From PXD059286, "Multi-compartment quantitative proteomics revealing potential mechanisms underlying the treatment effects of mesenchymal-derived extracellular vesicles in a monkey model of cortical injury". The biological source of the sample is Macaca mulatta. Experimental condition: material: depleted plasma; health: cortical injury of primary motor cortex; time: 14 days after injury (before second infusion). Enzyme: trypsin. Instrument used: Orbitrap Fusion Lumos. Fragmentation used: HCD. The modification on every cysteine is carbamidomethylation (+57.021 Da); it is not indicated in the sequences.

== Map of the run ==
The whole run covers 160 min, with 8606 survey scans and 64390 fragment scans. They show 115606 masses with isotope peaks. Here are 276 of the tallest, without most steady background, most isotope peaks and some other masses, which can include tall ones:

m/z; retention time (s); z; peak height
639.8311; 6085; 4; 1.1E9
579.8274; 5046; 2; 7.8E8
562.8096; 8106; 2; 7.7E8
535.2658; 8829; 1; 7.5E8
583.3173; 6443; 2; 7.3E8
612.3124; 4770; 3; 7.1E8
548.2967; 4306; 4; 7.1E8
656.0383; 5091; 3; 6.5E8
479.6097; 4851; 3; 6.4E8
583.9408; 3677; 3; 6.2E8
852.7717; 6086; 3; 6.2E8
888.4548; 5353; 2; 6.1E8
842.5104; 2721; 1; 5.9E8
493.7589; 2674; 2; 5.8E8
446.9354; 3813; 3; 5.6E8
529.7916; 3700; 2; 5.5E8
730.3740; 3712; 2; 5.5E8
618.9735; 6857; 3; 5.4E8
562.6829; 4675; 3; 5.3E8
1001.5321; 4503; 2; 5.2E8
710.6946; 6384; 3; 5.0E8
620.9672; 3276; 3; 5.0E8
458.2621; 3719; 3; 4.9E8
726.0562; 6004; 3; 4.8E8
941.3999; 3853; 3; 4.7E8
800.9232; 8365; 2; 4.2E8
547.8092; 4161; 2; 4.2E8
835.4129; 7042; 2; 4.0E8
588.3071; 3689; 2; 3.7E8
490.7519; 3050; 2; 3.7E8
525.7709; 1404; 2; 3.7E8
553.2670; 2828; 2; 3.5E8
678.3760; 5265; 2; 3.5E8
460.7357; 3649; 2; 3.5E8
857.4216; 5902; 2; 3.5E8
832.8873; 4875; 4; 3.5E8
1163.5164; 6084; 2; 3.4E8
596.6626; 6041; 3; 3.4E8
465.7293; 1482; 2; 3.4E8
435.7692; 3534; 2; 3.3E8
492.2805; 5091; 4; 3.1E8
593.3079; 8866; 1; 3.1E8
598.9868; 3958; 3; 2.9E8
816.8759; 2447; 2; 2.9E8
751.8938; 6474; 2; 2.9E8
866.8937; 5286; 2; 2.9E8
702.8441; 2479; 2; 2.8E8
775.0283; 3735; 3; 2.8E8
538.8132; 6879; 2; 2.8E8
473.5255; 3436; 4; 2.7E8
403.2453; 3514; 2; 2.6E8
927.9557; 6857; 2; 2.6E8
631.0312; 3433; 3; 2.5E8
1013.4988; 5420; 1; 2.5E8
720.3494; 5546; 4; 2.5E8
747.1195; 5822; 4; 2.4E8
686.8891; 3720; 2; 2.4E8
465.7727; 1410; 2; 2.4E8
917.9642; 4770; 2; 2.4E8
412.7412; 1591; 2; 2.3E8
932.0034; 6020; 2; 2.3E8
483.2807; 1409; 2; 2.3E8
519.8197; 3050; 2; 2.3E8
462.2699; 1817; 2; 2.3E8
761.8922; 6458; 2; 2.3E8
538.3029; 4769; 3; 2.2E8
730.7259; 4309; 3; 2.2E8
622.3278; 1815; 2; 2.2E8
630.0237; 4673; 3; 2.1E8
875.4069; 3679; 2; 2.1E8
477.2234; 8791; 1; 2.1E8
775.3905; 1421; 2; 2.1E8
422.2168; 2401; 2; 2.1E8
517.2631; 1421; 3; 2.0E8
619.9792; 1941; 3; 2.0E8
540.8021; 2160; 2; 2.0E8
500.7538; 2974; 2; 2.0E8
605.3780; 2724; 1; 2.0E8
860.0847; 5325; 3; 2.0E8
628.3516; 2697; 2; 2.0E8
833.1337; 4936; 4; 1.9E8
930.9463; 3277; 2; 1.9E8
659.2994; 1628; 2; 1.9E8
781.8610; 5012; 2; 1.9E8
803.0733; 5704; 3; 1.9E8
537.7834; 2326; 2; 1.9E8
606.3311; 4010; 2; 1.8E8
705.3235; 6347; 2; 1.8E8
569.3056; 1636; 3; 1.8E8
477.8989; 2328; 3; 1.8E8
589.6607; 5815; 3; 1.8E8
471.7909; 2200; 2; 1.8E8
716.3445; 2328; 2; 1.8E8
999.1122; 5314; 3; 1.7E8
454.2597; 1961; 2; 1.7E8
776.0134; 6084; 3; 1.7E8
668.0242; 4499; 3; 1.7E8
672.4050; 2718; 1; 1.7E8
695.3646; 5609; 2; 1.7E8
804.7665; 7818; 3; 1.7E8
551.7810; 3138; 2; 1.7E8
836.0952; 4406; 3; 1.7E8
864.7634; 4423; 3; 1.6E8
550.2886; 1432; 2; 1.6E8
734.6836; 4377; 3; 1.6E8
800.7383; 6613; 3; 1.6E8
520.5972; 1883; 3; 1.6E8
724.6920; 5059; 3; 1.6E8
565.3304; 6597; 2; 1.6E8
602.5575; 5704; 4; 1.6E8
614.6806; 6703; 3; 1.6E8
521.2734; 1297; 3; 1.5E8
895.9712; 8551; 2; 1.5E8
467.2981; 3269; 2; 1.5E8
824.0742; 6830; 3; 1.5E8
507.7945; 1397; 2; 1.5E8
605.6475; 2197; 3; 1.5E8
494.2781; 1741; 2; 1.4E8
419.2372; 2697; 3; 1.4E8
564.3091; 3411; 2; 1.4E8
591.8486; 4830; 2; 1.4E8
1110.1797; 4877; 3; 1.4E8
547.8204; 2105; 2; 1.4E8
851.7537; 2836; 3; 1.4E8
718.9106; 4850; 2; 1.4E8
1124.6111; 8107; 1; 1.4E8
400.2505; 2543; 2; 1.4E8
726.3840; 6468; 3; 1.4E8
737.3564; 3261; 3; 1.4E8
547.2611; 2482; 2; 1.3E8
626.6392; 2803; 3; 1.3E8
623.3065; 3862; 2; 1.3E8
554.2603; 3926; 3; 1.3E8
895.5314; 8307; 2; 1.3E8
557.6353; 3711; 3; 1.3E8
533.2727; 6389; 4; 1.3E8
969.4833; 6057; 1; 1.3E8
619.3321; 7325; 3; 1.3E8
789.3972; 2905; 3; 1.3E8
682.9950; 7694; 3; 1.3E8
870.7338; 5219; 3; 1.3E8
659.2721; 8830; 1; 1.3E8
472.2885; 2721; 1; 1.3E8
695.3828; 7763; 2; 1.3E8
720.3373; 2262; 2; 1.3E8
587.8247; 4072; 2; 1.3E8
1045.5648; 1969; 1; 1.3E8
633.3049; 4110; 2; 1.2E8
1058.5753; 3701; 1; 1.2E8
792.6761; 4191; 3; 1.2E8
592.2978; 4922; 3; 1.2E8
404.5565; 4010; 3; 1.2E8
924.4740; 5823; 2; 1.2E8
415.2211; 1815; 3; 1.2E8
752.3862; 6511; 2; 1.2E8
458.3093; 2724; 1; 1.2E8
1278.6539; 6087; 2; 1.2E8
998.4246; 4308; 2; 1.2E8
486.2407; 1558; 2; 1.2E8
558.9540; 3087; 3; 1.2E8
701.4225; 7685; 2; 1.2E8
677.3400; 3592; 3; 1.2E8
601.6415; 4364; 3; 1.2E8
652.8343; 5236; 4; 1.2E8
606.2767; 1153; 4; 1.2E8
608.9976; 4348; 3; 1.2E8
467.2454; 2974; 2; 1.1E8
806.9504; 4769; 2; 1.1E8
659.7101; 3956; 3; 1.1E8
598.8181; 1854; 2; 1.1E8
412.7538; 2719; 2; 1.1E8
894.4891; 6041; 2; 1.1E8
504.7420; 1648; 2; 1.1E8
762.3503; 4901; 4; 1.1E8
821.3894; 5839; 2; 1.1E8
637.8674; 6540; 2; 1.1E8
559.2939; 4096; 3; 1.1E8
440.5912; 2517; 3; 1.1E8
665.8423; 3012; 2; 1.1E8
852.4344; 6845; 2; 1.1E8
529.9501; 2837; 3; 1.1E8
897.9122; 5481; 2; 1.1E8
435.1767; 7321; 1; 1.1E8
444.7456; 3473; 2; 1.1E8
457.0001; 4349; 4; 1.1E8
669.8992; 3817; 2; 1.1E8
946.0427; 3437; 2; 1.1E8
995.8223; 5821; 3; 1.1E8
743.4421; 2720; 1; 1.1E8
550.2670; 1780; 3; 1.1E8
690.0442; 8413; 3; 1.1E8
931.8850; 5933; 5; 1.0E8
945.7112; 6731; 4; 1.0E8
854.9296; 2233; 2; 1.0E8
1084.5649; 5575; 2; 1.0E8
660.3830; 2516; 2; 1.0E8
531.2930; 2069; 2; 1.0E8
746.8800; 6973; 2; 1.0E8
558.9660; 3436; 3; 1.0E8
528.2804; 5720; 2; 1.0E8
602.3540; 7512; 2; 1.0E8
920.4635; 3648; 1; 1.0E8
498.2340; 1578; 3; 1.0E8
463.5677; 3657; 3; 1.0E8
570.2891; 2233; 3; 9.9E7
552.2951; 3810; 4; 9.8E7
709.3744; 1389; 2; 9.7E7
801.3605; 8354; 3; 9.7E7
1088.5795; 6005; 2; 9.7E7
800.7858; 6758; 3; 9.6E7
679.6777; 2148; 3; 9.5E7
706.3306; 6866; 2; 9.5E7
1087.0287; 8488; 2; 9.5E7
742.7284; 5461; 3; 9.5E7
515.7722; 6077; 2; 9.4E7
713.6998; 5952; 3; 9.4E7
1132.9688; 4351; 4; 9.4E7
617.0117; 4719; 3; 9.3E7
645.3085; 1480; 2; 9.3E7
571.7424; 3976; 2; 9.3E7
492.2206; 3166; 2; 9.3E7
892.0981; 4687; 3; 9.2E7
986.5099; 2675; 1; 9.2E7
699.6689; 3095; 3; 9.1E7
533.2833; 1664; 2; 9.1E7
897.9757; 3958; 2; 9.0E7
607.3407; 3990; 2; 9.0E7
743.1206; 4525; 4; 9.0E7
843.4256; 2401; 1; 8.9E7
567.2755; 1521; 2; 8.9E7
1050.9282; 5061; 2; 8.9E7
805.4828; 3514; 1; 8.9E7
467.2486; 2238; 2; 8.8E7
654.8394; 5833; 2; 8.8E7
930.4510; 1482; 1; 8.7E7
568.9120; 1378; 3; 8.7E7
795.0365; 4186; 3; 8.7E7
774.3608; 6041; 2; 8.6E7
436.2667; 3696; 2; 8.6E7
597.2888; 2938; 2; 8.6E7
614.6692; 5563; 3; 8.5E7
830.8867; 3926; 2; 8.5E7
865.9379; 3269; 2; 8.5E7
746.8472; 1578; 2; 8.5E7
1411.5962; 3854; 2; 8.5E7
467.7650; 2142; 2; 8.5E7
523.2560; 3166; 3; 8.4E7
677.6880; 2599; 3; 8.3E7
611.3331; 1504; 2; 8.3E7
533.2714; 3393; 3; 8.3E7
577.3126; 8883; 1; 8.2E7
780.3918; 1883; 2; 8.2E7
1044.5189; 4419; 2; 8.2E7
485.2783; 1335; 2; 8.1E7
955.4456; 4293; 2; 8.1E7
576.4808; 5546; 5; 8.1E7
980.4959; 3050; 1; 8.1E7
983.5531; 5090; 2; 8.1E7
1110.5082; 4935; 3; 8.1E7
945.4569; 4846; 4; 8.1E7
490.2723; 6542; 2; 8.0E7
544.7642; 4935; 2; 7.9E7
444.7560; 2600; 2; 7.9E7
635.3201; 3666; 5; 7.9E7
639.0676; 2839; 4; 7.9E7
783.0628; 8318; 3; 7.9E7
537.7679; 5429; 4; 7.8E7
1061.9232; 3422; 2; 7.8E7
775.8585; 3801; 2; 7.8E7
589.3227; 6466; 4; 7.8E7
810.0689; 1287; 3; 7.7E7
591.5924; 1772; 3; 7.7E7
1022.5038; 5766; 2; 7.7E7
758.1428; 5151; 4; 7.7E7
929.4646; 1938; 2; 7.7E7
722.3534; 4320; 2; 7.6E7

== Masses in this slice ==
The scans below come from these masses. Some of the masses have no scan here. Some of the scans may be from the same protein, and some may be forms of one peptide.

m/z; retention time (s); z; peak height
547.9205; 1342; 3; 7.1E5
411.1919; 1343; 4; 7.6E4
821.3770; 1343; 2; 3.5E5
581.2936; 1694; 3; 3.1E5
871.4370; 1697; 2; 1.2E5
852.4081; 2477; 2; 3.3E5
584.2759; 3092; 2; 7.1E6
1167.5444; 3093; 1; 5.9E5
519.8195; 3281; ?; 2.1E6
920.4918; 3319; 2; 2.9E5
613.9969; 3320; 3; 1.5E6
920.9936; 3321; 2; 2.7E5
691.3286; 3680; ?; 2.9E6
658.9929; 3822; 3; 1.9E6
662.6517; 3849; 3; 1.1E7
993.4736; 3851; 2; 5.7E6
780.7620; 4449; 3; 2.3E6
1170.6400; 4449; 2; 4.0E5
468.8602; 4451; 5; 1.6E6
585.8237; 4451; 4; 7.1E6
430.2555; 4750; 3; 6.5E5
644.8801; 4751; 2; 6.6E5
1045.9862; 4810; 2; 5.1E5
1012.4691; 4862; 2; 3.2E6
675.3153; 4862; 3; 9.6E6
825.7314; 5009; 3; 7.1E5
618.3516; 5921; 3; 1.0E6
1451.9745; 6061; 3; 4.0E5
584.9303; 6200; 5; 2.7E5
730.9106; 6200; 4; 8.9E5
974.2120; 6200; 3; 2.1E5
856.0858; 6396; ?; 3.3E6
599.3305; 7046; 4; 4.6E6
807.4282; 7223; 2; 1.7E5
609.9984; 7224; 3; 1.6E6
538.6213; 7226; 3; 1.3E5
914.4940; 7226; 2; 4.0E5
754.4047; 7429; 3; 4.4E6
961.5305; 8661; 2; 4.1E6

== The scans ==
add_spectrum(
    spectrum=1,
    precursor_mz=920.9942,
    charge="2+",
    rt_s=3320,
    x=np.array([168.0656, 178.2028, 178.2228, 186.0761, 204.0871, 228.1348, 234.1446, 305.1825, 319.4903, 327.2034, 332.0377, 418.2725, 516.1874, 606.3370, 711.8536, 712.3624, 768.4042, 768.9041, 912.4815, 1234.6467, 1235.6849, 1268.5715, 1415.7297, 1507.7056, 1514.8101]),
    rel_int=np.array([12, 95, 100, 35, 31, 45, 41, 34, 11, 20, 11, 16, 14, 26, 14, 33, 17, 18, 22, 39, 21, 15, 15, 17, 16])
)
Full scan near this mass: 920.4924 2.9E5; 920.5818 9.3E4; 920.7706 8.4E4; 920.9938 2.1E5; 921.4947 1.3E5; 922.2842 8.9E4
Candidate peptides: {"LNVVGTHRIEDGMLASK as its M+1 isotope": "90%"}
Explained peaks: {"b2": 228.1348, "y2": 234.1446, "y3": 305.1825, "b3": 327.2034, "y4": 418.2725, "y6": 606.3370, "b13^2+": 711.8536, "b14^2+": 768.4042, "b14^2+ isotope": 768.9041, "b11": 1234.6467}

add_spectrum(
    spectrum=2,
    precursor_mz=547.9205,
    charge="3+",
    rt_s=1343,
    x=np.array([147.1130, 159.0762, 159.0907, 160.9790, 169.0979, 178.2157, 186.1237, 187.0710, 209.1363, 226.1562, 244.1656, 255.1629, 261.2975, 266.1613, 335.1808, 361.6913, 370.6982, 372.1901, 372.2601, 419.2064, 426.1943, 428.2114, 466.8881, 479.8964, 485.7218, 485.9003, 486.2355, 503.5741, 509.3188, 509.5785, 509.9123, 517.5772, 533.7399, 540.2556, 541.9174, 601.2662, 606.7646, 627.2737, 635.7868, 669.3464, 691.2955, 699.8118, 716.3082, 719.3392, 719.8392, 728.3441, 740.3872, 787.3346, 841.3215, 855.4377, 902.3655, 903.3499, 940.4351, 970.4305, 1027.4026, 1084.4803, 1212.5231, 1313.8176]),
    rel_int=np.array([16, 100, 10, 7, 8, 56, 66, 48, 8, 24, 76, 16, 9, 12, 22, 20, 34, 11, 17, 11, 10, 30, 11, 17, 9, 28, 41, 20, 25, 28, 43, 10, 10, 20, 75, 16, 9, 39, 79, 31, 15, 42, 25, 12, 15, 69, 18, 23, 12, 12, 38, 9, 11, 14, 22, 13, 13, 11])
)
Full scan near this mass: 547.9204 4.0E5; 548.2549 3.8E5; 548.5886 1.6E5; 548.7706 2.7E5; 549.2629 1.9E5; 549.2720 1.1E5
Candidate peptides: {"DAGKWNDDACHKPK": "99%"}
Explained peaks: {"y1": 147.1130, "a2": 159.0762, "immonium W": 159.0907, "int(GK)": 186.1237, "b2": 187.0710, "y2-18": 226.1562, "y2": 244.1656, "y4^2+": 255.1629, "int(HK)": 266.1613, "y5^2+": 335.1808, "y6^2+": 370.6982, "b4": 372.1901, "y3": 372.2601, "y7-18^2+": 419.2064, "int(CHK)": 426.1943, "y7^2+": 428.2114, "y11^3+": 466.8881, "y8^2+": 485.7218, "y12^3+": 485.9003, "y12^3+ isotope": 486.2355, "y4": 509.3188, "y13^3+": 509.5785, "y13^3+ isotope": 509.9123, "y9-18^2+": 533.7399, "b5-18": 540.2556, "prec-18^3+": 541.9174, "y10-17^2+": 627.2737, "y10^2+": 635.7868, "y5": 669.3464, "y12-18^2+": 719.3392, "y12-17^2+": 719.8392, "y12^2+": 728.3441, "y6": 740.3872, "b7": 787.3346, "b8": 902.3655, "y8": 970.4305, "y9": 1084.4803}

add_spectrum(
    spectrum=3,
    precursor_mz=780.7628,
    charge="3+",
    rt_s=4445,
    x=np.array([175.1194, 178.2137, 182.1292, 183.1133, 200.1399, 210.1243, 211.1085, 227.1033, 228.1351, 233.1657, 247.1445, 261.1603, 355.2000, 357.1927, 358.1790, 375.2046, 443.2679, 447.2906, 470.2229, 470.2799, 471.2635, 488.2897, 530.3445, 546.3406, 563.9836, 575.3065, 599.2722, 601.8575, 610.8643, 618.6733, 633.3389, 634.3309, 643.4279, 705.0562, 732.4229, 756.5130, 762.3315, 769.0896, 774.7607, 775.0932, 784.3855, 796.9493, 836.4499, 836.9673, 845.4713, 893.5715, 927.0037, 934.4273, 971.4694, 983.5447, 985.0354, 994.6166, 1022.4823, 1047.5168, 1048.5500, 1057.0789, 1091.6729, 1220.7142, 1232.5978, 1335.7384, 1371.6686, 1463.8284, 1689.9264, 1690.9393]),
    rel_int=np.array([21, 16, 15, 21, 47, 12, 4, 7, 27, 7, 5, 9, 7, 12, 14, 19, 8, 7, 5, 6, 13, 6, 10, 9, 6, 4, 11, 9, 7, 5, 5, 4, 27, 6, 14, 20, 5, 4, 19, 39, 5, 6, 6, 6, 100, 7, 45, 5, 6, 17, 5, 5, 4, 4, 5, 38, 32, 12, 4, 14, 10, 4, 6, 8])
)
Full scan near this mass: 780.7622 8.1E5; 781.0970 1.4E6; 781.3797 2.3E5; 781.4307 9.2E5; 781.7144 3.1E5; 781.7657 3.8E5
Candidate peptides: {"QVFLYPEKDEPTHILNIKR": "99%"}
Explained peaks: {"y1": 175.1194, "a2": 200.1399, "b2-18": 210.1243, "b2-17": 211.1085, "int(PE)": 227.1033, "b2": 228.1351, "int(FL-28)": 233.1657, "int(VF)": 247.1445, "int(FL)": 261.1603, "int(PEK)": 355.2000, "b3-18": 357.1927, "b3-17": 358.1790, "b3": 375.2046, "y7^2+": 447.2906, "int(PEKD)": 470.2229, "b4-18": 470.2799, "b4-17": 471.2635, "b4": 488.2897, "y4": 530.3445, "y9^2+": 546.3406, "int(PEKDE)": 599.2722, "y10-18^2+": 601.8575, "y10^2+": 610.8643, "b5-18": 633.3389, "b5-17": 634.3309, "y5": 643.4279, "y17^3+": 705.0562, "y12^2+": 732.4229, "y6": 756.5130, "prec-18^3+": 774.7607, "prec-17^3+": 775.0932, "b13-17^2+": 784.3855, "y13^2+": 796.9493, "y14^2+": 845.4713, "y7": 893.5715, "y15^2+": 927.0037, "y16^2+": 983.5447, "y8": 994.6166, "y17^2+": 1057.0789, "y9": 1091.6729, "y10": 1220.7142, "b10-17": 1232.5978, "y11": 1335.7384, "y12": 1463.8284, "y14": 1689.9264, "y14 isotope": 1690.9393}

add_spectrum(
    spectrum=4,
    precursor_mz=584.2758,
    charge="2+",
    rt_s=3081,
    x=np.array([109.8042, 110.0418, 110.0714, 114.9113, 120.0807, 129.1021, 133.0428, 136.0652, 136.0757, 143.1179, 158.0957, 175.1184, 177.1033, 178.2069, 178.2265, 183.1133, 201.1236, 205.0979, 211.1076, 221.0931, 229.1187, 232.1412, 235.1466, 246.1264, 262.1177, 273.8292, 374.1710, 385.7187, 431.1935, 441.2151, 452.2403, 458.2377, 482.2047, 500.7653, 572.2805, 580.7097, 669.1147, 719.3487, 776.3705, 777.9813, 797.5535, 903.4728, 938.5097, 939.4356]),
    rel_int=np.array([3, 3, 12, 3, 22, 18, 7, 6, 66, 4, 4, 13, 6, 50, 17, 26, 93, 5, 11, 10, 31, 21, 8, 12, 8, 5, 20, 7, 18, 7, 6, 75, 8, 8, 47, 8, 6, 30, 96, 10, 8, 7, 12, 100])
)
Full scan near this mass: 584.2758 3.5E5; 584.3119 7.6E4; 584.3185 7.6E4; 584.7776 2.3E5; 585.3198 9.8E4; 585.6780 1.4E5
Candidate peptides: {"EVYGFNPEGR": "99%"}
Explained peaks: {"immonium F": 120.0807, "immonium Y": 136.0757, "y1": 175.1184, "int(GF-28)": 177.1033, "a2": 201.1236, "int(GF)": 205.0979, "b2-18": 211.1076, "int(YG)": 221.0931, "b2": 229.1187, "y2": 232.1412, "int(FN)": 262.1177, "b3-18": 374.1710, "b4-18": 431.1935, "y4-17": 441.2151, "y4": 458.2377, "int(YGFN)": 482.2047, "y5": 572.2805, "y6": 719.3487, "y7": 776.3705, "y8": 939.4356}

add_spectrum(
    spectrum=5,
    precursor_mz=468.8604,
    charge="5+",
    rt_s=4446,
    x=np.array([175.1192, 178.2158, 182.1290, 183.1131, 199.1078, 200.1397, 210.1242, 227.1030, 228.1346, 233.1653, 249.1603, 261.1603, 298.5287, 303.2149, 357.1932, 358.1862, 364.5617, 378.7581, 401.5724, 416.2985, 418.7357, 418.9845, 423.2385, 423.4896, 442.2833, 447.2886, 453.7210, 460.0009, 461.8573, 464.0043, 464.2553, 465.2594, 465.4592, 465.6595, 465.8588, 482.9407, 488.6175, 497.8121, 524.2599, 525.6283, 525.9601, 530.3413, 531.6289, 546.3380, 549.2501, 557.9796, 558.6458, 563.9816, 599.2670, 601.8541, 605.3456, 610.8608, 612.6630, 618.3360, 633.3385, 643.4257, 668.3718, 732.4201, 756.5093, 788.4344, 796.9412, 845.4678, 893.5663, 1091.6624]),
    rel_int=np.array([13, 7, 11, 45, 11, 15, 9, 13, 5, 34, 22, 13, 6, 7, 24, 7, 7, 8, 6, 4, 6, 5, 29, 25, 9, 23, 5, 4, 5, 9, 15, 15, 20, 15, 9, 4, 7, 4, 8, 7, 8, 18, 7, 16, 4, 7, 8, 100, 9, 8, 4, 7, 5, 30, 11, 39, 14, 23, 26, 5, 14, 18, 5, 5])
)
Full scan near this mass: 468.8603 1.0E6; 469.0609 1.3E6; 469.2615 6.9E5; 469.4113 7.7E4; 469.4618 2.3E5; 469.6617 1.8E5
Same neutral mass as scan 3, at another charge and at about the same time. The peaks in common include scan 3's y7, y7^2+, y9, y9^2+, y10^2+, y12^2+, y13^2+ and y14^2+.
Candidate peptides: {"QVFLYPEKDEPTHILNIKR": "99%"}
Explained peaks: {"y1": 175.1192, "int(PT)": 199.1078, "a2": 200.1397, "b2-18": 210.1242, "int(PE)": 227.1030, "b2": 228.1346, "int(FL-28)": 233.1653, "int(FL)": 261.1603, "y7^3+": 298.5287, "y2": 303.2149, "b3-18": 357.1932, "y9^3+": 364.5617, "y6^2+": 378.7581, "y3": 416.2985, "y7^2+": 447.2886, "prec-18^5+": 465.2594, "prec-17^5+": 465.4592, "prec-17^5+ isotope": 465.6595, "prec-17^5+ 2nd isotope": 465.8588, "y12^3+": 488.6175, "y8^2+": 497.8121, "y4": 530.3413, "y13^3+": 531.6289, "y9^2+": 546.3380, "y14^3+": 563.9816, "int(PEKDE)": 599.2670, "y10-18^2+": 601.8541, "y10^2+": 610.8608, "y15^3+": 618.3360, "b5-18": 633.3385, "y5": 643.4257, "y11^2+": 668.3718, "y12^2+": 732.4201, "y6": 756.5093, "y13-17^2+": 788.4344, "y13^2+": 796.9412, "y14^2+": 845.4678, "y7": 893.5663, "y9": 1091.6624}

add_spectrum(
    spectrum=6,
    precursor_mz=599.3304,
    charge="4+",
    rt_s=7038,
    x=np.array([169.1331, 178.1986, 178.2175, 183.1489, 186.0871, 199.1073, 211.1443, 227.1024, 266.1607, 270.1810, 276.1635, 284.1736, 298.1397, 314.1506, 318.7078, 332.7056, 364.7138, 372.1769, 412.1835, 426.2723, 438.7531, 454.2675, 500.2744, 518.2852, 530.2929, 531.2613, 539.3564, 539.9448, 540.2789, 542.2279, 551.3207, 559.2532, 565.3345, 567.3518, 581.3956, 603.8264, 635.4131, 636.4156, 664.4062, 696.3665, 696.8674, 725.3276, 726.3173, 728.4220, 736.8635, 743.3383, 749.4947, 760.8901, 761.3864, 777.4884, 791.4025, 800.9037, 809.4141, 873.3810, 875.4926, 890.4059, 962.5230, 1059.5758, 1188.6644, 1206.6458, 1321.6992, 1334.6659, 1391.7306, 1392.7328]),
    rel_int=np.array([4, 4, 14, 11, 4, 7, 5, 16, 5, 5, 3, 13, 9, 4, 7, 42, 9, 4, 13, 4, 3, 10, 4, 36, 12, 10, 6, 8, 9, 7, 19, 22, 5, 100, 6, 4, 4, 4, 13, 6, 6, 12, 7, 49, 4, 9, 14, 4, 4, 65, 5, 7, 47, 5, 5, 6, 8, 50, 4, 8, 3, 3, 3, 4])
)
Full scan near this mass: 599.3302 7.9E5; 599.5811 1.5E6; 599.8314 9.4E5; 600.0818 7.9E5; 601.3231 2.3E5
Candidate peptides: {"YSKNVIMEELIAKFLPEELK": "60%", "something else": "40%"}
Explained peaks: {"y6^2+": 364.7138, "y4-18": 500.2744, "y4": 518.2852, "b12^2+": 696.3665, "b12^2+ isotope": 696.8674, "y6": 728.4220, "y7": 875.4926, "b12": 1391.7306, "b12 isotope": 1392.7328}

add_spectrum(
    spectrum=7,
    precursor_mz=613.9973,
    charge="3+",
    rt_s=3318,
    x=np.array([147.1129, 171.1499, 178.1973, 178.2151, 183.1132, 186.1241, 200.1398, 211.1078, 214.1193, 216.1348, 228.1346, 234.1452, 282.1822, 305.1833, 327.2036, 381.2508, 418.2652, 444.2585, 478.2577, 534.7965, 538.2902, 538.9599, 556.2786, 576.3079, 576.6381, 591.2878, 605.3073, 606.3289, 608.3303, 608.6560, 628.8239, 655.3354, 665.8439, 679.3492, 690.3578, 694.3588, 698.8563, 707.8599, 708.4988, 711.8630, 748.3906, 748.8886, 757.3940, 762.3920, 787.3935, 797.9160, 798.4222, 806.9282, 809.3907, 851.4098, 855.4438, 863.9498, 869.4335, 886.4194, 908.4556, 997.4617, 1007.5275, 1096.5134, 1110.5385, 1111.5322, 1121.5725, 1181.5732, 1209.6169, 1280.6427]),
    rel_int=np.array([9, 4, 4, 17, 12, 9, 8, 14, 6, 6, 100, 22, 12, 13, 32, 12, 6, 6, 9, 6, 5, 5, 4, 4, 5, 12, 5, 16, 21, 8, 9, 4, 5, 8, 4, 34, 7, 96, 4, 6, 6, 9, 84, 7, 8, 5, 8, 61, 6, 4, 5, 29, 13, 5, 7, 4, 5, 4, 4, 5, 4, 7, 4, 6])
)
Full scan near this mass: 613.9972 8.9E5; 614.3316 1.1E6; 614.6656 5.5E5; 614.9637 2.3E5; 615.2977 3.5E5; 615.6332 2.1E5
Candidate peptides: {"LNVVGTHRIEDGMLASK": "99%"}
Explained peaks: {"y1": 147.1129, "int(NV-28)": 186.1241, "a2": 200.1398, "b2-17": 211.1078, "int(NV)": 214.1193, "y2-18": 216.1348, "b2": 228.1346, "y2": 234.1452, "y3": 305.1833, "b3": 327.2036, "y4": 418.2652, "y15^3+": 538.2902, "y6": 606.3289, "y11^2+": 628.8239, "y12^2+": 679.3492, "y13-18^2+": 698.8563, "y13^2+": 707.8599, "b13^2+": 711.8630, "y14-18^2+": 748.3906, "y14-18^2+ isotope": 748.8886, "y14^2+": 757.3940, "y15-18^2+": 797.9160, "y15-17^2+": 798.4222, "y15^2+": 806.9282, "y16-17^2+": 855.4438, "y16^2+": 863.9498}

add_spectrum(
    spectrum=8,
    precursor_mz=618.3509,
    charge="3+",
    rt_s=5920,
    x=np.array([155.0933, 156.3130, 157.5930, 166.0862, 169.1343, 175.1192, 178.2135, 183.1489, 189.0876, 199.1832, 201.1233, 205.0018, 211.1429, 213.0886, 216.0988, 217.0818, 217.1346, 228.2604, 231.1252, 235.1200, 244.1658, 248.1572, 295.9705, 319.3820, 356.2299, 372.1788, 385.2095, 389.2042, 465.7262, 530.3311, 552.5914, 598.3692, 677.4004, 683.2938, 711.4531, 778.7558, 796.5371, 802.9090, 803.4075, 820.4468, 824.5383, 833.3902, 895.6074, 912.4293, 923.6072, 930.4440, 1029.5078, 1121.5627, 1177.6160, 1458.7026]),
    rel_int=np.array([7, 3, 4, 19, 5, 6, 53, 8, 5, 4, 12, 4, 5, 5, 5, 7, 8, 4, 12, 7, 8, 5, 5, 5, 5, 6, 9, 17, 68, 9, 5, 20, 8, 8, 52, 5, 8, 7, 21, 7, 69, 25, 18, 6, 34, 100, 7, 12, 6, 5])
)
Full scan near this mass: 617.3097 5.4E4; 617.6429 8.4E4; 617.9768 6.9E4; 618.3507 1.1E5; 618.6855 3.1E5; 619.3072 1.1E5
Candidate peptides: {"RGIISALLVPPETEETK": "90%"}
Explained peaks: {"int(IS)": 201.1233, "b7^2+": 356.2299, "y8^2+": 465.7262, "b6": 598.3692, "int(PPETEE)": 683.2938, "b7": 711.4531, "a8": 796.5371, "b8": 824.5383, "y7": 833.3902, "a9": 895.6074, "y8-18": 912.4293, "b9": 923.6072, "y8": 930.4440, "y9": 1029.5078}

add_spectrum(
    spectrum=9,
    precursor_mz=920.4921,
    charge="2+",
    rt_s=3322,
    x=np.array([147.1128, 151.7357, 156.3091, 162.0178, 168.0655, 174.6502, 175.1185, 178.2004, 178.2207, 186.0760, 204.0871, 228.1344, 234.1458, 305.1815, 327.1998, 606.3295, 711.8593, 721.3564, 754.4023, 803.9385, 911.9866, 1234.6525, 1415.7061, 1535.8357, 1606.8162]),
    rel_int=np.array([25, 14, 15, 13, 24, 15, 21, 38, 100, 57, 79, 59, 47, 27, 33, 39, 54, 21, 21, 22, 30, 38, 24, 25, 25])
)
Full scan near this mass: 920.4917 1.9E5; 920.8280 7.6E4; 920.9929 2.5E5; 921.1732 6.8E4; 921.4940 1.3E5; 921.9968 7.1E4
The same neutral mass as scan 7, at another charge and at about the same time. Shared peaks include scan 7's b2, b3, b13^2+, y1, y2, y3 and y6.
Candidate peptides: {"LNVVGTHRIEDGMLASK": "99%"}
Explained peaks: {"y1": 147.1128, "b2": 228.1344, "y2": 234.1458, "y3": 305.1815, "b3": 327.1998, "y6": 606.3295, "b13^2+": 711.8593, "y7": 721.3564, "prec-17^2+": 911.9866, "b11": 1234.6525, "b15": 1606.8162}

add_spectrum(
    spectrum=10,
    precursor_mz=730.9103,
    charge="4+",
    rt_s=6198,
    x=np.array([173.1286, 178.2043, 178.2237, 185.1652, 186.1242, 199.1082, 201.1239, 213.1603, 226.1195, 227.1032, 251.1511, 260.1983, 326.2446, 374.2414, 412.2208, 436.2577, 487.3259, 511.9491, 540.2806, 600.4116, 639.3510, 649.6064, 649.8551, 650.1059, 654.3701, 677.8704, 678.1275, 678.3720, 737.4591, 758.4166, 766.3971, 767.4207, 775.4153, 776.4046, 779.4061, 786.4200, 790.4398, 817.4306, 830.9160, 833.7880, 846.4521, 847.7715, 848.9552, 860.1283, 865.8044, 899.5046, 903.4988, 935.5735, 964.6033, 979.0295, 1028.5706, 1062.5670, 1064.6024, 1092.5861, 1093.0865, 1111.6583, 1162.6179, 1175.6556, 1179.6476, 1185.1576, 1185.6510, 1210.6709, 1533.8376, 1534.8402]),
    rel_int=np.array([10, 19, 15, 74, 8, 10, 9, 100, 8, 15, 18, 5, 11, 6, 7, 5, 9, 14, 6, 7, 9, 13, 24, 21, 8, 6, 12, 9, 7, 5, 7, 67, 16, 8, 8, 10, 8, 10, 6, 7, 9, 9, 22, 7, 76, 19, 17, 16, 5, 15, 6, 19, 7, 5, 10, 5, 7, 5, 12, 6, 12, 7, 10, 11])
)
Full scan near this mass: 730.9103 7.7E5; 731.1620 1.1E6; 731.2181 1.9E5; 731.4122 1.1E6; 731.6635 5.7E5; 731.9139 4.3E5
Candidate peptides: {"LVIPEGKQVFLYPEKDEPTHILNIK": "99%"}
Explained peaks: {"a2": 185.1652, "int(GK)": 186.1242, "int(PT)": 199.1082, "b2": 213.1603, "int(PE)": 227.1032, "int(HI)": 251.1511, "y2": 260.1983, "b3": 326.2446, "y3": 374.2414, "int(PEGK)": 412.2208, "y4": 487.3259, "y13^3+": 511.9491, "int(PEGKQ)": 540.2806, "y5": 600.4116, "int(PEGKQV)": 639.3510, "y22^4+": 649.6064, "y22^4+ isotope": 649.8551, "y22^4+ 2nd isotope": 650.1059, "y11^2+": 654.3701, "b7": 737.4591, "y13-18^2+": 758.4166, "y13^2+": 767.4207, "y20^3+": 790.4398, "y14^2+": 848.9552, "y22^3+": 865.8044, "y23^3+": 903.4988, "y8": 935.5735, "y16^2+": 979.0295, "y17^2+": 1028.5706, "b19^2+": 1092.5861, "b19^2+ isotope": 1093.0865, "b10": 1111.6583, "y10-17": 1162.6179, "y10": 1179.6476, "y20^2+": 1185.1576, "y20^2+ isotope": 1185.6510, "y13": 1533.8376, "y13 isotope": 1534.8402}

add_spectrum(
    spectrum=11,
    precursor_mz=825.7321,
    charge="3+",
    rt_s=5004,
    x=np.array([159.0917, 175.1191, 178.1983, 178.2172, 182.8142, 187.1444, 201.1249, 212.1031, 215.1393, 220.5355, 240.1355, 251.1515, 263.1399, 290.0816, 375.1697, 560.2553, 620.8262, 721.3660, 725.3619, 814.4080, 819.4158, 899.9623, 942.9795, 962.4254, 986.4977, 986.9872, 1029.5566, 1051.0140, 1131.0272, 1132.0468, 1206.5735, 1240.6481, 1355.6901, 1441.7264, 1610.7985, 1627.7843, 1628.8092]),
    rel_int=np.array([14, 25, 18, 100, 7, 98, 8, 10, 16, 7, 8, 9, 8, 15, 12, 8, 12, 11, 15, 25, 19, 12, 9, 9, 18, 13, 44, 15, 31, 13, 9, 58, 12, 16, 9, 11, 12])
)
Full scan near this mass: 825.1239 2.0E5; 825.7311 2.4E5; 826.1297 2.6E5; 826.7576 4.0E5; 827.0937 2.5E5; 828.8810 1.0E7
Candidate peptides: {"TICESSGIWSNPNPICQKLDR": "99%"}
Explained peaks: {"immonium W": 159.0917, "y1": 175.1191, "a2": 187.1444, "int(NP)": 212.1031, "b2": 215.1393, "int(CE)": 290.0816, "b3": 375.1697, "y10^2+": 620.8262, "y12^2+": 721.3660, "y13^2+": 814.4080, "y6": 819.4158, "y16^2+": 942.9795, "y17^2+": 986.4977, "y8": 1029.5566, "y18^2+": 1051.0140, "y19^2+": 1131.0272, "y10": 1240.6481, "y12": 1441.7264}

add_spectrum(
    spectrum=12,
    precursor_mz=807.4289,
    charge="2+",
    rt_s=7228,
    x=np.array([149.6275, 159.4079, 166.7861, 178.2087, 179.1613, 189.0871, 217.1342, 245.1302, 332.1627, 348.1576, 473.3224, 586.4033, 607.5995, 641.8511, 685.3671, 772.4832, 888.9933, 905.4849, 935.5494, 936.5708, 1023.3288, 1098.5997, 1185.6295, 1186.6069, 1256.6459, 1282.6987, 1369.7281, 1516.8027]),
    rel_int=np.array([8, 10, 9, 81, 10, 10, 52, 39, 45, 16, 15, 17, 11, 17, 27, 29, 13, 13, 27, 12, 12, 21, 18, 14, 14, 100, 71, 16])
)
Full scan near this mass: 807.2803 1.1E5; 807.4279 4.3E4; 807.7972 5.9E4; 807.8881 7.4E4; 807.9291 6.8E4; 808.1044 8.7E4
Candidate peptides: {"PFSPSYYWIGIRK": "99%"}
Explained peaks: {"a2": 217.1342, "b2": 245.1302, "b3": 332.1627, "int(PSY)": 348.1576, "y4": 473.3224, "y5": 586.4033, "y10^2+": 641.8511, "y11^2+": 685.3671, "y6": 772.4832, "y7": 935.5494, "y8": 1098.5997, "y9": 1185.6295, "y10": 1282.6987, "y11": 1369.7281, "y12": 1516.8027}

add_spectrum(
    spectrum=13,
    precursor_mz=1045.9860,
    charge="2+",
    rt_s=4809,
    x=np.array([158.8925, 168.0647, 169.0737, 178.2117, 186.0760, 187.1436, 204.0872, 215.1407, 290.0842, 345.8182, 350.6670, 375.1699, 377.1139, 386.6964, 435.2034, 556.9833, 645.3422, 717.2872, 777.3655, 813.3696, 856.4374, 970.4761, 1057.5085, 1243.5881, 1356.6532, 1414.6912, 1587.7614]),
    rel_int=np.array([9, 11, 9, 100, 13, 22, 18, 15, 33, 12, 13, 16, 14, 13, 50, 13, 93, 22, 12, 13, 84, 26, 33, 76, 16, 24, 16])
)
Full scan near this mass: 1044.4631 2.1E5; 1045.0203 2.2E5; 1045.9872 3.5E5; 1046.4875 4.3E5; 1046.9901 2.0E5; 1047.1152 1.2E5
Relative to scan 11, this peptide measures about 384.22 Da lighter. Shared peaks include scan 11's b2 and b3. Moved by the same mass: scan 11's y6 to 435.2034 (y3 here), y8 to 645.3422 (y5 here), y10 to 856.4374 (y7 here), y12 to 1057.5085 (y9 here).
Candidate peptides: {"TICESSGIWSNPNPICQK": "99%"}
Explained peaks: {"a2": 187.1436, "b2": 215.1407, "b3": 375.1699, "int(CES)": 377.1139, "y3": 435.2034, "y5": 645.3422, "b7-18": 717.2872, "y7": 856.4374, "y8": 970.4761, "y9": 1057.5085, "y10": 1243.5881, "y14": 1587.7614}

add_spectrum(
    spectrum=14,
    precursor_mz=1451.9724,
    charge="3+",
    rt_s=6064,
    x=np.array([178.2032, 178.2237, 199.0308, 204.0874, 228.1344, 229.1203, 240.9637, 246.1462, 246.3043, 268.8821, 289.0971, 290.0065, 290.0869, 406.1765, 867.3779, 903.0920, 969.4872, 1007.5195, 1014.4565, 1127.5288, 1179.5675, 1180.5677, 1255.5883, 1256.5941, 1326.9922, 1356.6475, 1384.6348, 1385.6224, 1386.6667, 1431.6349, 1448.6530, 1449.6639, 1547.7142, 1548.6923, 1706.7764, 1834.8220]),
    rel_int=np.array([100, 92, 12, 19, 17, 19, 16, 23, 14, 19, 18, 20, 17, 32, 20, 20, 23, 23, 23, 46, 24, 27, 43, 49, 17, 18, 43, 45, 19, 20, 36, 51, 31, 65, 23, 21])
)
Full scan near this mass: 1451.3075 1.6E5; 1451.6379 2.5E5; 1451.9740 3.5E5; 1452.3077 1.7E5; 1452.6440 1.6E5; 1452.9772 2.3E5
Candidate peptides: not identified

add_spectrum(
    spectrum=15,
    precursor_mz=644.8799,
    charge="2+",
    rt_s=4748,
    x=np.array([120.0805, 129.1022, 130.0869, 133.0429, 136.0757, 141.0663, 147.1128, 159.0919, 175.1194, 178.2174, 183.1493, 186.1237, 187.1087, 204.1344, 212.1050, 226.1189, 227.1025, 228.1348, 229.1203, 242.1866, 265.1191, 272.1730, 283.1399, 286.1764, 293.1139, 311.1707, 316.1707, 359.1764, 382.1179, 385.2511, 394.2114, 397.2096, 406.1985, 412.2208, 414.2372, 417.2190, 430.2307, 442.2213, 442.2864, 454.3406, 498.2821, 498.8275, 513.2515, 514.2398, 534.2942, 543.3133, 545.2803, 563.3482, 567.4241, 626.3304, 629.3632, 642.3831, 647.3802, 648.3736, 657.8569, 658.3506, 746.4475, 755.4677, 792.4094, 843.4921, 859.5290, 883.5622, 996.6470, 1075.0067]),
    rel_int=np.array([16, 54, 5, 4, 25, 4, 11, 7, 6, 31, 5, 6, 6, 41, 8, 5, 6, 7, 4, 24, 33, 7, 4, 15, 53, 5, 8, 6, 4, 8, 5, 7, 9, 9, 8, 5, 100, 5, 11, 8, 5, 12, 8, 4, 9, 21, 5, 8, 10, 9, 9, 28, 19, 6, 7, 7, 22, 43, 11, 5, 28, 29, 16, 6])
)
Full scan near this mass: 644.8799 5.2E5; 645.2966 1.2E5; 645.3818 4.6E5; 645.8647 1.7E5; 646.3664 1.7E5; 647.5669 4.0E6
Candidate peptides: {"YELKLVIPEGK": "99%"}
Explained peaks: {"y1-18": 129.1022, "y1-17": 130.0869, "immonium Y": 136.0757, "y1": 147.1128, "y2-18": 186.1237, "y2-17": 187.1087, "y2": 204.1344, "int(PE)": 227.1025, "int(LK)": 242.1866, "a2": 265.1191, "b2": 293.1139, "int(IPEG)": 397.2096, "b3": 406.1985, "y4-18": 412.2208, "y4": 430.2307, "y8^2+": 442.2864, "int(LKLV)": 454.3406, "y9^2+": 498.8275, "b4": 534.2942, "y5": 543.3133, "y10^2+": 563.3482, "b5-18": 629.3632, "y6": 642.3831, "b5": 647.3802, "b6": 746.4475, "y7": 755.4677, "b7": 859.5290, "y8": 883.5622, "y9": 996.6470}

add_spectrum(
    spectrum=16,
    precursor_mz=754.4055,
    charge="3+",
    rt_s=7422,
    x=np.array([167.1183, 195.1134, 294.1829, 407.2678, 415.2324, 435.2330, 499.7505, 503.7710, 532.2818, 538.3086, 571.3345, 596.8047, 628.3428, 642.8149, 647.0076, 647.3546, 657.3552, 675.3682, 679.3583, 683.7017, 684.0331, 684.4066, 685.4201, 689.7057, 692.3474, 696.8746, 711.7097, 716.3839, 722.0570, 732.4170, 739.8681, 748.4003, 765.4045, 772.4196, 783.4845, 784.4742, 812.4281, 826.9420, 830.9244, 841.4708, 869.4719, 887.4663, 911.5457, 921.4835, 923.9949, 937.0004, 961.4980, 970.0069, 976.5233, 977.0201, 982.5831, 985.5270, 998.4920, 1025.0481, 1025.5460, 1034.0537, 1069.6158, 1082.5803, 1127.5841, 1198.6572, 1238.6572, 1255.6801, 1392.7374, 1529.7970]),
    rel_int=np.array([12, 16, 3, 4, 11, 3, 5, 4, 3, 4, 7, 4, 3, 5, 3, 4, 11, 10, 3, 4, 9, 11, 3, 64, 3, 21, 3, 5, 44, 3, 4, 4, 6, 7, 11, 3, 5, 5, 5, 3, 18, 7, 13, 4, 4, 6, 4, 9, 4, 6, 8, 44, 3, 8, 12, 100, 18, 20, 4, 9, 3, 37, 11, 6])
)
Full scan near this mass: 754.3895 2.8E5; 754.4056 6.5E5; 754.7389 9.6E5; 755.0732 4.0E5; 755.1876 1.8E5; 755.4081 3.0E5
Candidate peptides: {"GQGTPPSGPGVGRAGVLGAAGDRAR": "25%", "something else": "75%"}
Explained peaks: {"y9-17^2+": 435.2330, "b16-18^2+": 679.3583, "y7": 716.3839, "prec-18^3+": 748.4003, "y9-17": 869.4719, "b22-18^2+": 921.4835, "y11-17": 1025.5460}

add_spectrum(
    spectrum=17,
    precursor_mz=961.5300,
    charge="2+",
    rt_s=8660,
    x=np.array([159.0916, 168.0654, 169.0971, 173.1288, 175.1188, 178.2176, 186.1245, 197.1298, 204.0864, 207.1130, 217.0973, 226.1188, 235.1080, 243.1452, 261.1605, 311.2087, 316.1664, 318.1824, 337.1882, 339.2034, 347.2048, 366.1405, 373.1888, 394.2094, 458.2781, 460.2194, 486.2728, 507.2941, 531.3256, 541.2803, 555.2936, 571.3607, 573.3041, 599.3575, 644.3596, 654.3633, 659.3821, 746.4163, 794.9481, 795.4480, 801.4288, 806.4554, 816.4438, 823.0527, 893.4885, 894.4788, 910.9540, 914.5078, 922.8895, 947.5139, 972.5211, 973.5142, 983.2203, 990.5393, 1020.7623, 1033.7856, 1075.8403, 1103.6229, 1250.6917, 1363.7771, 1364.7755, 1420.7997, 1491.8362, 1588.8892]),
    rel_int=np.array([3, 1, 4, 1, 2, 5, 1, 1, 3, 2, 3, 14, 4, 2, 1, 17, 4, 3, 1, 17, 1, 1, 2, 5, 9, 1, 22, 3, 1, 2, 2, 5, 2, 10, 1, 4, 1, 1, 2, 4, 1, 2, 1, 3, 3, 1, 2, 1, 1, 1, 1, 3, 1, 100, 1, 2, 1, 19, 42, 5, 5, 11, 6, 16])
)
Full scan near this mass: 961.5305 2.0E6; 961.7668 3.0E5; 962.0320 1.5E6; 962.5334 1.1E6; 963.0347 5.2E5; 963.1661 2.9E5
Candidate peptides: {"FSVPAGIFIPSFQALTAR": "99%"}
Explained peaks: {"int(PA)": 169.0971, "y1": 175.1188, "int(VP)": 197.1298, "a2": 207.1130, "b2-18": 217.0973, "int(PAG)": 226.1188, "b2": 235.1080, "int(IF)": 261.1605, "b3-18": 316.1664, "int(GIF)": 318.1824, "int(PAGI)": 339.2034, "y3": 347.2048, "int(PSFQ)": 460.2194, "int(PAGIF)": 486.2728, "y5": 531.3256, "b6-18": 541.2803, "int(PAGIFI)": 599.3575, "b7-18": 654.3633, "y6": 659.3821, "y14^2+": 746.4163, "y15^2+": 794.9481, "b8-18": 801.4288, "y7": 806.4554, "y8": 893.4885, "b9-18": 914.5078, "y9-18": 972.5211, "y9-17": 973.5142, "y9": 990.5393, "y10": 1103.6229, "y11": 1250.6917, "y12": 1363.7771, "y12 isotope": 1364.7755, "y13": 1420.7997, "y14": 1491.8362, "y15": 1588.8892}

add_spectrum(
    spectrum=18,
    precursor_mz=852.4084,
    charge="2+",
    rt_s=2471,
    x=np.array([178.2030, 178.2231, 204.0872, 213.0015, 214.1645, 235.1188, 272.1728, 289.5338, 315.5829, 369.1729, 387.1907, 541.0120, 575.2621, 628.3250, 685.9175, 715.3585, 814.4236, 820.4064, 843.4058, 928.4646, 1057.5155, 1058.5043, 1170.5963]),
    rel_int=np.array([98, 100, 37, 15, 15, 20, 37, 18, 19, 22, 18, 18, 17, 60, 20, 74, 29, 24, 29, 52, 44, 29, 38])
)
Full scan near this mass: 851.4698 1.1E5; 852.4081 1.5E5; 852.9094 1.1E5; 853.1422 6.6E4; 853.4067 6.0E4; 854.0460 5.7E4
Candidate peptides: {"EKEM[Oxidation]LENVSPVCPR": "99%"}
Explained peaks: {"y2": 272.1728, "b3-18": 369.1729, "b3": 387.1907, "y5": 628.3250, "y6": 715.3585, "y7": 814.4236, "prec-64^2+": 820.4064, "prec-18^2+": 843.4058, "y8": 928.4646, "y9": 1057.5155, "y10": 1170.5963}

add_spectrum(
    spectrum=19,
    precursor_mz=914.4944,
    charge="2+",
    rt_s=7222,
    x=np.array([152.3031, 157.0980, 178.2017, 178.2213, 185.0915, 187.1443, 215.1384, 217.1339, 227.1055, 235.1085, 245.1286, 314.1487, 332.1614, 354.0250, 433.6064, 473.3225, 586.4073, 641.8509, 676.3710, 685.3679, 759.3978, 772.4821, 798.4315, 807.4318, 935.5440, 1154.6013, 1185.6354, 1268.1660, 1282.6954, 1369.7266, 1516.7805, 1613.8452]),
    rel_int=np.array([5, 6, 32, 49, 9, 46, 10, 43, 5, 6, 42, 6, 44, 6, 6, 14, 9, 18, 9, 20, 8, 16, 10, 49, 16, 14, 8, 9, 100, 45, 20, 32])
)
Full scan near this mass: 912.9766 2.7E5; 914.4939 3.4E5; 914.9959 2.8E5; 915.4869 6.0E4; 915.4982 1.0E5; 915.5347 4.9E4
Compared with scan 12, this peptide measures about 214.13 Da heavier. The peaks in common include that scan's y6, y7, y9, y10, y10^2+, y11, y11^2+ and y12.
Candidate peptides: {"TLPFSPSYYWIGIRK": "99%"}
Explained peaks: {"int(SP-28)": 157.0980, "int(SP)": 185.0915, "a2": 187.1443, "b2": 215.1384, "int(PF-28)": 217.1339, "int(FS)": 235.1085, "int(PF)": 245.1286, "int(PFS-18)": 314.1487, "int(PFS)": 332.1614, "y4": 473.3225, "y5": 586.4073, "y10^2+": 641.8509, "y11-18^2+": 676.3710, "y11^2+": 685.3679, "y6": 772.4821, "y13-18^2+": 798.4315, "y13^2+": 807.4318, "y7": 935.5440, "y9": 1185.6354, "y10": 1282.6954, "y11": 1369.7266, "y12": 1516.7805, "y13": 1613.8452}

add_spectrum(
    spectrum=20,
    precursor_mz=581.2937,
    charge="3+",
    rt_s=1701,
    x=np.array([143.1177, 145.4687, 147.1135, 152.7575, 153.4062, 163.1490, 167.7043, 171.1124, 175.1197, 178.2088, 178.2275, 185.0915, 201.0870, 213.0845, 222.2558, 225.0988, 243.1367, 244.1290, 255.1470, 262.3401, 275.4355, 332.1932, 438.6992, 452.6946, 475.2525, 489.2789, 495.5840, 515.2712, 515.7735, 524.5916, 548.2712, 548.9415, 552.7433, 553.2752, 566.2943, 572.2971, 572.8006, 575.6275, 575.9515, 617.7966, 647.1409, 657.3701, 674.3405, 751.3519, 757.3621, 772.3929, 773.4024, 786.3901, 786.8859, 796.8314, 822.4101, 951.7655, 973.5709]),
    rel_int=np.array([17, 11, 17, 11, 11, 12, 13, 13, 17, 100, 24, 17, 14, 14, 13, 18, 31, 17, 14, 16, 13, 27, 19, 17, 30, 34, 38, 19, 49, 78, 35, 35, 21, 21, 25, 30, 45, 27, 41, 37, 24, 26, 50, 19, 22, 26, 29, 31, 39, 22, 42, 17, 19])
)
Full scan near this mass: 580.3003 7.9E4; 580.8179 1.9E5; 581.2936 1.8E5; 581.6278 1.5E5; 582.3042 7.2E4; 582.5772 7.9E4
Candidate peptides: {"VASHLEVNCDKSNLR": "90%"}
Explained peaks: {"a2": 143.1177, "b2": 171.1124, "y1": 175.1197, "y4": 489.2789, "y12^3+": 495.5840, "y13^3+": 524.5916, "y14^3+": 548.2712, "y9^2+": 553.2752, "y10^2+": 617.7966, "y11^2+": 674.3405, "y13^2+": 786.3901, "y13^2+ isotope": 786.8859}

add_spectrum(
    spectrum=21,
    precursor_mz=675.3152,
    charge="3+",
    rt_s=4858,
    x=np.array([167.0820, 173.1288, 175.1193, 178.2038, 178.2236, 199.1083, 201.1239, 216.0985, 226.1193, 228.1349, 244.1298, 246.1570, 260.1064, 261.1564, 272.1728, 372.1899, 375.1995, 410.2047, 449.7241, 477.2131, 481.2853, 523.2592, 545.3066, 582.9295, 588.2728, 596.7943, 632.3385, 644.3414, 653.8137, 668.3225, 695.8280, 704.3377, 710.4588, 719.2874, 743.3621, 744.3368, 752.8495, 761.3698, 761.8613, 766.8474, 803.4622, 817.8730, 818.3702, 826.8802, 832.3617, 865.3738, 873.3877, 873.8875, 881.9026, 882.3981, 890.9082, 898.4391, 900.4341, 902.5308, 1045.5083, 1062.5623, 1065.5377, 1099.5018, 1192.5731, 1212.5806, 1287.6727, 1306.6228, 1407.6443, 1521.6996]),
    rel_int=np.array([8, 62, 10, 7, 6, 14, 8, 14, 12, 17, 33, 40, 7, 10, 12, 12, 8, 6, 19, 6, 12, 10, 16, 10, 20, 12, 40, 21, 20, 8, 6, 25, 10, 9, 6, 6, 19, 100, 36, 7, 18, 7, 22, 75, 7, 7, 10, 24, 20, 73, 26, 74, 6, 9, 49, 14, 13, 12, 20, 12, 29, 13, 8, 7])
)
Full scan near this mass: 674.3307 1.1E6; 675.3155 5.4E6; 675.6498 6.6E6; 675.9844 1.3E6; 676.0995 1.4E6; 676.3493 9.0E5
Candidate peptides: {"SGVQMNTNFFHESGLEAR": "99%"}
Explained peaks: {"y1": 175.1193, "int(NT)": 216.0985, "b3-18": 226.1193, "int(VQ)": 228.1349, "b3": 244.1298, "y2": 246.1570, "int(QM)": 260.1064, "b4": 372.1899, "y3": 375.1995, "y8^2+": 449.7241, "int(NTNF)": 477.2131, "y9^2+": 523.2592, "y5": 545.3066, "y10-17^2+": 588.2728, "y10^2+": 596.7943, "y6": 632.3385, "y11^2+": 653.8137, "y12-17^2+": 695.8280, "y12^2+": 704.3377, "y13-17^2+": 752.8495, "y14-18^2+": 817.8730, "y14-17^2+": 818.3702, "y14^2+": 826.8802, "b8": 832.3617, "y15-18^2+": 881.9026, "y15-17^2+": 882.3981, "y15^2+": 890.9082, "y8": 898.4391, "y9": 1045.5083, "y10": 1192.5731, "y11": 1306.6228, "y13": 1521.6996}

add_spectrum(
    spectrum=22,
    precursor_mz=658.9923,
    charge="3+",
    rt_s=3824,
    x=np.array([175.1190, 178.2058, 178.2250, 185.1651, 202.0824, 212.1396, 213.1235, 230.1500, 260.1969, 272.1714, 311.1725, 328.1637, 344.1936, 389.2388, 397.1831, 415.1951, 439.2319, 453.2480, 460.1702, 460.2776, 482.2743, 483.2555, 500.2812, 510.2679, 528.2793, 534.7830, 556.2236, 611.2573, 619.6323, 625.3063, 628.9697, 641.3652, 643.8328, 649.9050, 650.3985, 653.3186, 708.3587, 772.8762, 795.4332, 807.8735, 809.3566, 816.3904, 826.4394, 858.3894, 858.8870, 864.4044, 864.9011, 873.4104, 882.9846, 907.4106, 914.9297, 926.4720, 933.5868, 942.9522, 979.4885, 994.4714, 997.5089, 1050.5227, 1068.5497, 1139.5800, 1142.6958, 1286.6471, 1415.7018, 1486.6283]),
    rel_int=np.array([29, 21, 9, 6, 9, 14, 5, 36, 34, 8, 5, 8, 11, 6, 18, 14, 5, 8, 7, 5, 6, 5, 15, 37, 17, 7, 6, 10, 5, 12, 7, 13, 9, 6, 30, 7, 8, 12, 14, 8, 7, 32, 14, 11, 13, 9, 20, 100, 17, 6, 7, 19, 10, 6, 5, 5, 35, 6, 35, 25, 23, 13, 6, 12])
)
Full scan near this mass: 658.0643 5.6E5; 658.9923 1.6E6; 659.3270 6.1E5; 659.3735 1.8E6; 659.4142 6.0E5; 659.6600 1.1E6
Candidate peptides: {"TKNSEEFAAAMSRYELK": "99%"}
Explained peaks: {"int(NS)": 202.0824, "b2-18": 212.1396, "b2-17": 213.1235, "b2": 230.1500, "y2": 260.1969, "b3": 344.1936, "y3": 389.2388, "int(NSEE)": 460.1702, "y9^2+": 534.7830, "y16^3+": 625.3063, "y11^2+": 643.8328, "prec-17^3+": 653.3186, "y12^2+": 708.3587, "y13^2+": 772.8762, "y6": 795.4332, "y14-17^2+": 807.8735, "y14^2+": 816.3904, "b15^2+": 858.3894, "b15^2+ isotope": 858.8870, "y15-18^2+": 864.4044, "y15-17^2+": 864.9011, "y15^2+": 873.4104, "b8": 907.4106, "b16^2+": 914.9297, "y7": 926.4720, "y8-18": 979.4885, "y8": 997.5089, "y9-18": 1050.5227, "y9": 1068.5497, "y10": 1139.5800, "y11": 1286.6471, "y12": 1415.7018}

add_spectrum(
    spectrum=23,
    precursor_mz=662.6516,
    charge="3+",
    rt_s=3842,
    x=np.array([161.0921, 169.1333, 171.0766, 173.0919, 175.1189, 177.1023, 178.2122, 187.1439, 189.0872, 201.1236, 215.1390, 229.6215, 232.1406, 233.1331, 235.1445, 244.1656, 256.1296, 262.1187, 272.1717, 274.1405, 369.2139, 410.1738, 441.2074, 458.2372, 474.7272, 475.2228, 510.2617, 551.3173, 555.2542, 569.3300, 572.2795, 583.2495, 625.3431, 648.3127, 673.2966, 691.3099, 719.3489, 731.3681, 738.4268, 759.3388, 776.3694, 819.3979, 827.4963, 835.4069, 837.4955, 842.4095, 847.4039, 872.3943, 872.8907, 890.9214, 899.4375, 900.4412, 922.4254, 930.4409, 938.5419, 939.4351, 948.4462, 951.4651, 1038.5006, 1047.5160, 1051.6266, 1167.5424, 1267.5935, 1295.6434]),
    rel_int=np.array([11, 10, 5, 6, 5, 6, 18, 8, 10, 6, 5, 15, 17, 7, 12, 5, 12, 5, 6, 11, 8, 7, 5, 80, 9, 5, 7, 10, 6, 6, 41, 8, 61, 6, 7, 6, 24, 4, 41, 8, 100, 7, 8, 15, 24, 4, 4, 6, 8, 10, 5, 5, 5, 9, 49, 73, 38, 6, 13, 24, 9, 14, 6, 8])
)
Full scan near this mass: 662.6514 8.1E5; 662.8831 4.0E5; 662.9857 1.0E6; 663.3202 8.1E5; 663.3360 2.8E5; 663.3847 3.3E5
Relative to scan 4, this peptide measures about 818.40 Da heavier. Recurring here: scan 4's y1, y2, y4, y5, y6, y7 and y8. Moved by the same mass: that scan's b2 to 1047.5160 (b9 here).
Candidate peptides: {"TSQCTLKEVYGFNPEGR": "99%"}
Explained peaks: {"a2": 161.0921, "b2-18": 171.0766, "y1": 175.1189, "int(TL-28)": 187.1439, "b2": 189.0872, "int(TL)": 215.1390, "y4^2+": 229.6215, "y2": 232.1406, "int(FN)": 262.1187, "y4-17": 441.2074, "y4": 458.2372, "b8^2+": 474.7272, "y5-17": 555.2542, "y5": 572.2795, "b6-18": 673.2966, "b6": 691.3099, "y6": 719.3489, "y7-17": 759.3388, "y7": 776.3694, "b7": 819.3979, "y14^2+": 835.4069, "y15-17^2+": 890.9214, "y15^2+": 899.4375, "b8-18": 930.4409, "y8": 939.4351, "b8": 948.4462, "y9": 1038.5006, "b9": 1047.5160, "y10": 1167.5424, "b11": 1267.5935, "y11": 1295.6434}

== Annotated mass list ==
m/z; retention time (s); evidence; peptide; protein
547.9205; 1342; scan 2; DAGKWNDDACHKPK; SELL
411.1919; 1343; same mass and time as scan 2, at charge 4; DAGKWNDDACHKPK; SELL
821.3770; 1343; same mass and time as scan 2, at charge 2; DAGKWNDDACHKPK; SELL
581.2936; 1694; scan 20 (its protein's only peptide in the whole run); VASHLEVNCDKSNLR; GPIbA (rests on one peptide)
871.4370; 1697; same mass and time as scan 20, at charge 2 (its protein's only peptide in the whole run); VASHLEVNCDKSNLR; GPIbA (rests on one peptide)
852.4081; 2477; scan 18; EKEM[Oxidation]LENVSPVCPR; APOB
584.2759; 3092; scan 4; EVYGFNPEGR; APOB
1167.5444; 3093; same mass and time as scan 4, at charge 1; EVYGFNPEGR; APOB
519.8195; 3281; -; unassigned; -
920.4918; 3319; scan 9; LNVVGTHRIEDGMLASK; a variant or close relative of APOB
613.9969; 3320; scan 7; LNVVGTHRIEDGMLASK; a variant or close relative of APOB
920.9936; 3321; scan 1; LNVVGTHRIEDGMLASK as its M+1 isotope; a variant or close relative of APOB
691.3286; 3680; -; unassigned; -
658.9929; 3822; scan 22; TKNSEEFAAAMSRYELK; APOB
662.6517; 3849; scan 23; TSQCTLKEVYGFNPEGR; APOB
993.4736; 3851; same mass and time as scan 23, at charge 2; TSQCTLKEVYGFNPEGR; APOB
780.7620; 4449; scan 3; QVFLYPEKDEPTHILNIKR; APOB
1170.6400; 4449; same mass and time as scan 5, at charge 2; QVFLYPEKDEPTHILNIKR; APOB
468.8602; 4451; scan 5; QVFLYPEKDEPTHILNIKR; APOB
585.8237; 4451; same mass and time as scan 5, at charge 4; QVFLYPEKDEPTHILNIKR; APOB
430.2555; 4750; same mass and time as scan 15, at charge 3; YELKLVIPEGK; APOB
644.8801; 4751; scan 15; YELKLVIPEGK; APOB
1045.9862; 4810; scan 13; TICESSGIWSNPNPICQK; SELL
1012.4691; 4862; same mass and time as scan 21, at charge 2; SGVQMNTNFFHESGLEAR; a variant or close relative of APOB
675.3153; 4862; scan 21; SGVQMNTNFFHESGLEAR; a variant or close relative of APOB
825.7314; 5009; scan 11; TICESSGIWSNPNPICQKLDR; SELL
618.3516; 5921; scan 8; RGIISALLVPPETEETK; APOB
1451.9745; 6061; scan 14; unassigned; -
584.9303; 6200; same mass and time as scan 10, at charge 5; LVIPEGKQVFLYPEKDEPTHILNIK; APOB
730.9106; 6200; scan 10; LVIPEGKQVFLYPEKDEPTHILNIK; APOB
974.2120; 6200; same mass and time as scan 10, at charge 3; LVIPEGKQVFLYPEKDEPTHILNIK; APOB
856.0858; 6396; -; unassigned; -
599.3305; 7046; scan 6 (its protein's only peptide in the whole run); YSKNVIMEELIAKFLPEELK (uncertain); LONRF3, if the peptide is right (rests on one peptide)
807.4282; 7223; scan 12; PFSPSYYWIGIRK; SELL
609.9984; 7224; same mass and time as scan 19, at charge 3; TLPFSPSYYWIGIRK; SELL
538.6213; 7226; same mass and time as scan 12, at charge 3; PFSPSYYWIGIRK; SELL
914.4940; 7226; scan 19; TLPFSPSYYWIGIRK; SELL
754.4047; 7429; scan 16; GQGTPPSGPGVGRAGVLGAAGDRAR (only a guess); -
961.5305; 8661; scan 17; FSVPAGIFIPSFQALTAR; a variant or close relative of APOB

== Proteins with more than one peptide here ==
- Scans 1, 3, 4, 5, 7, 8, 9, 10, 15, 17, 18, 21, 22 and 23: 11 peptides of Apolipoprotein B-100 (APOB, F7CEU1) or of its close relatives.
- Scans 2, 11, 12, 13 and 19: 5 peptides of L-selectin (SELL, Q95198). These scans cover residues 79-93, 138-151 and 301-321 of its 372 residues.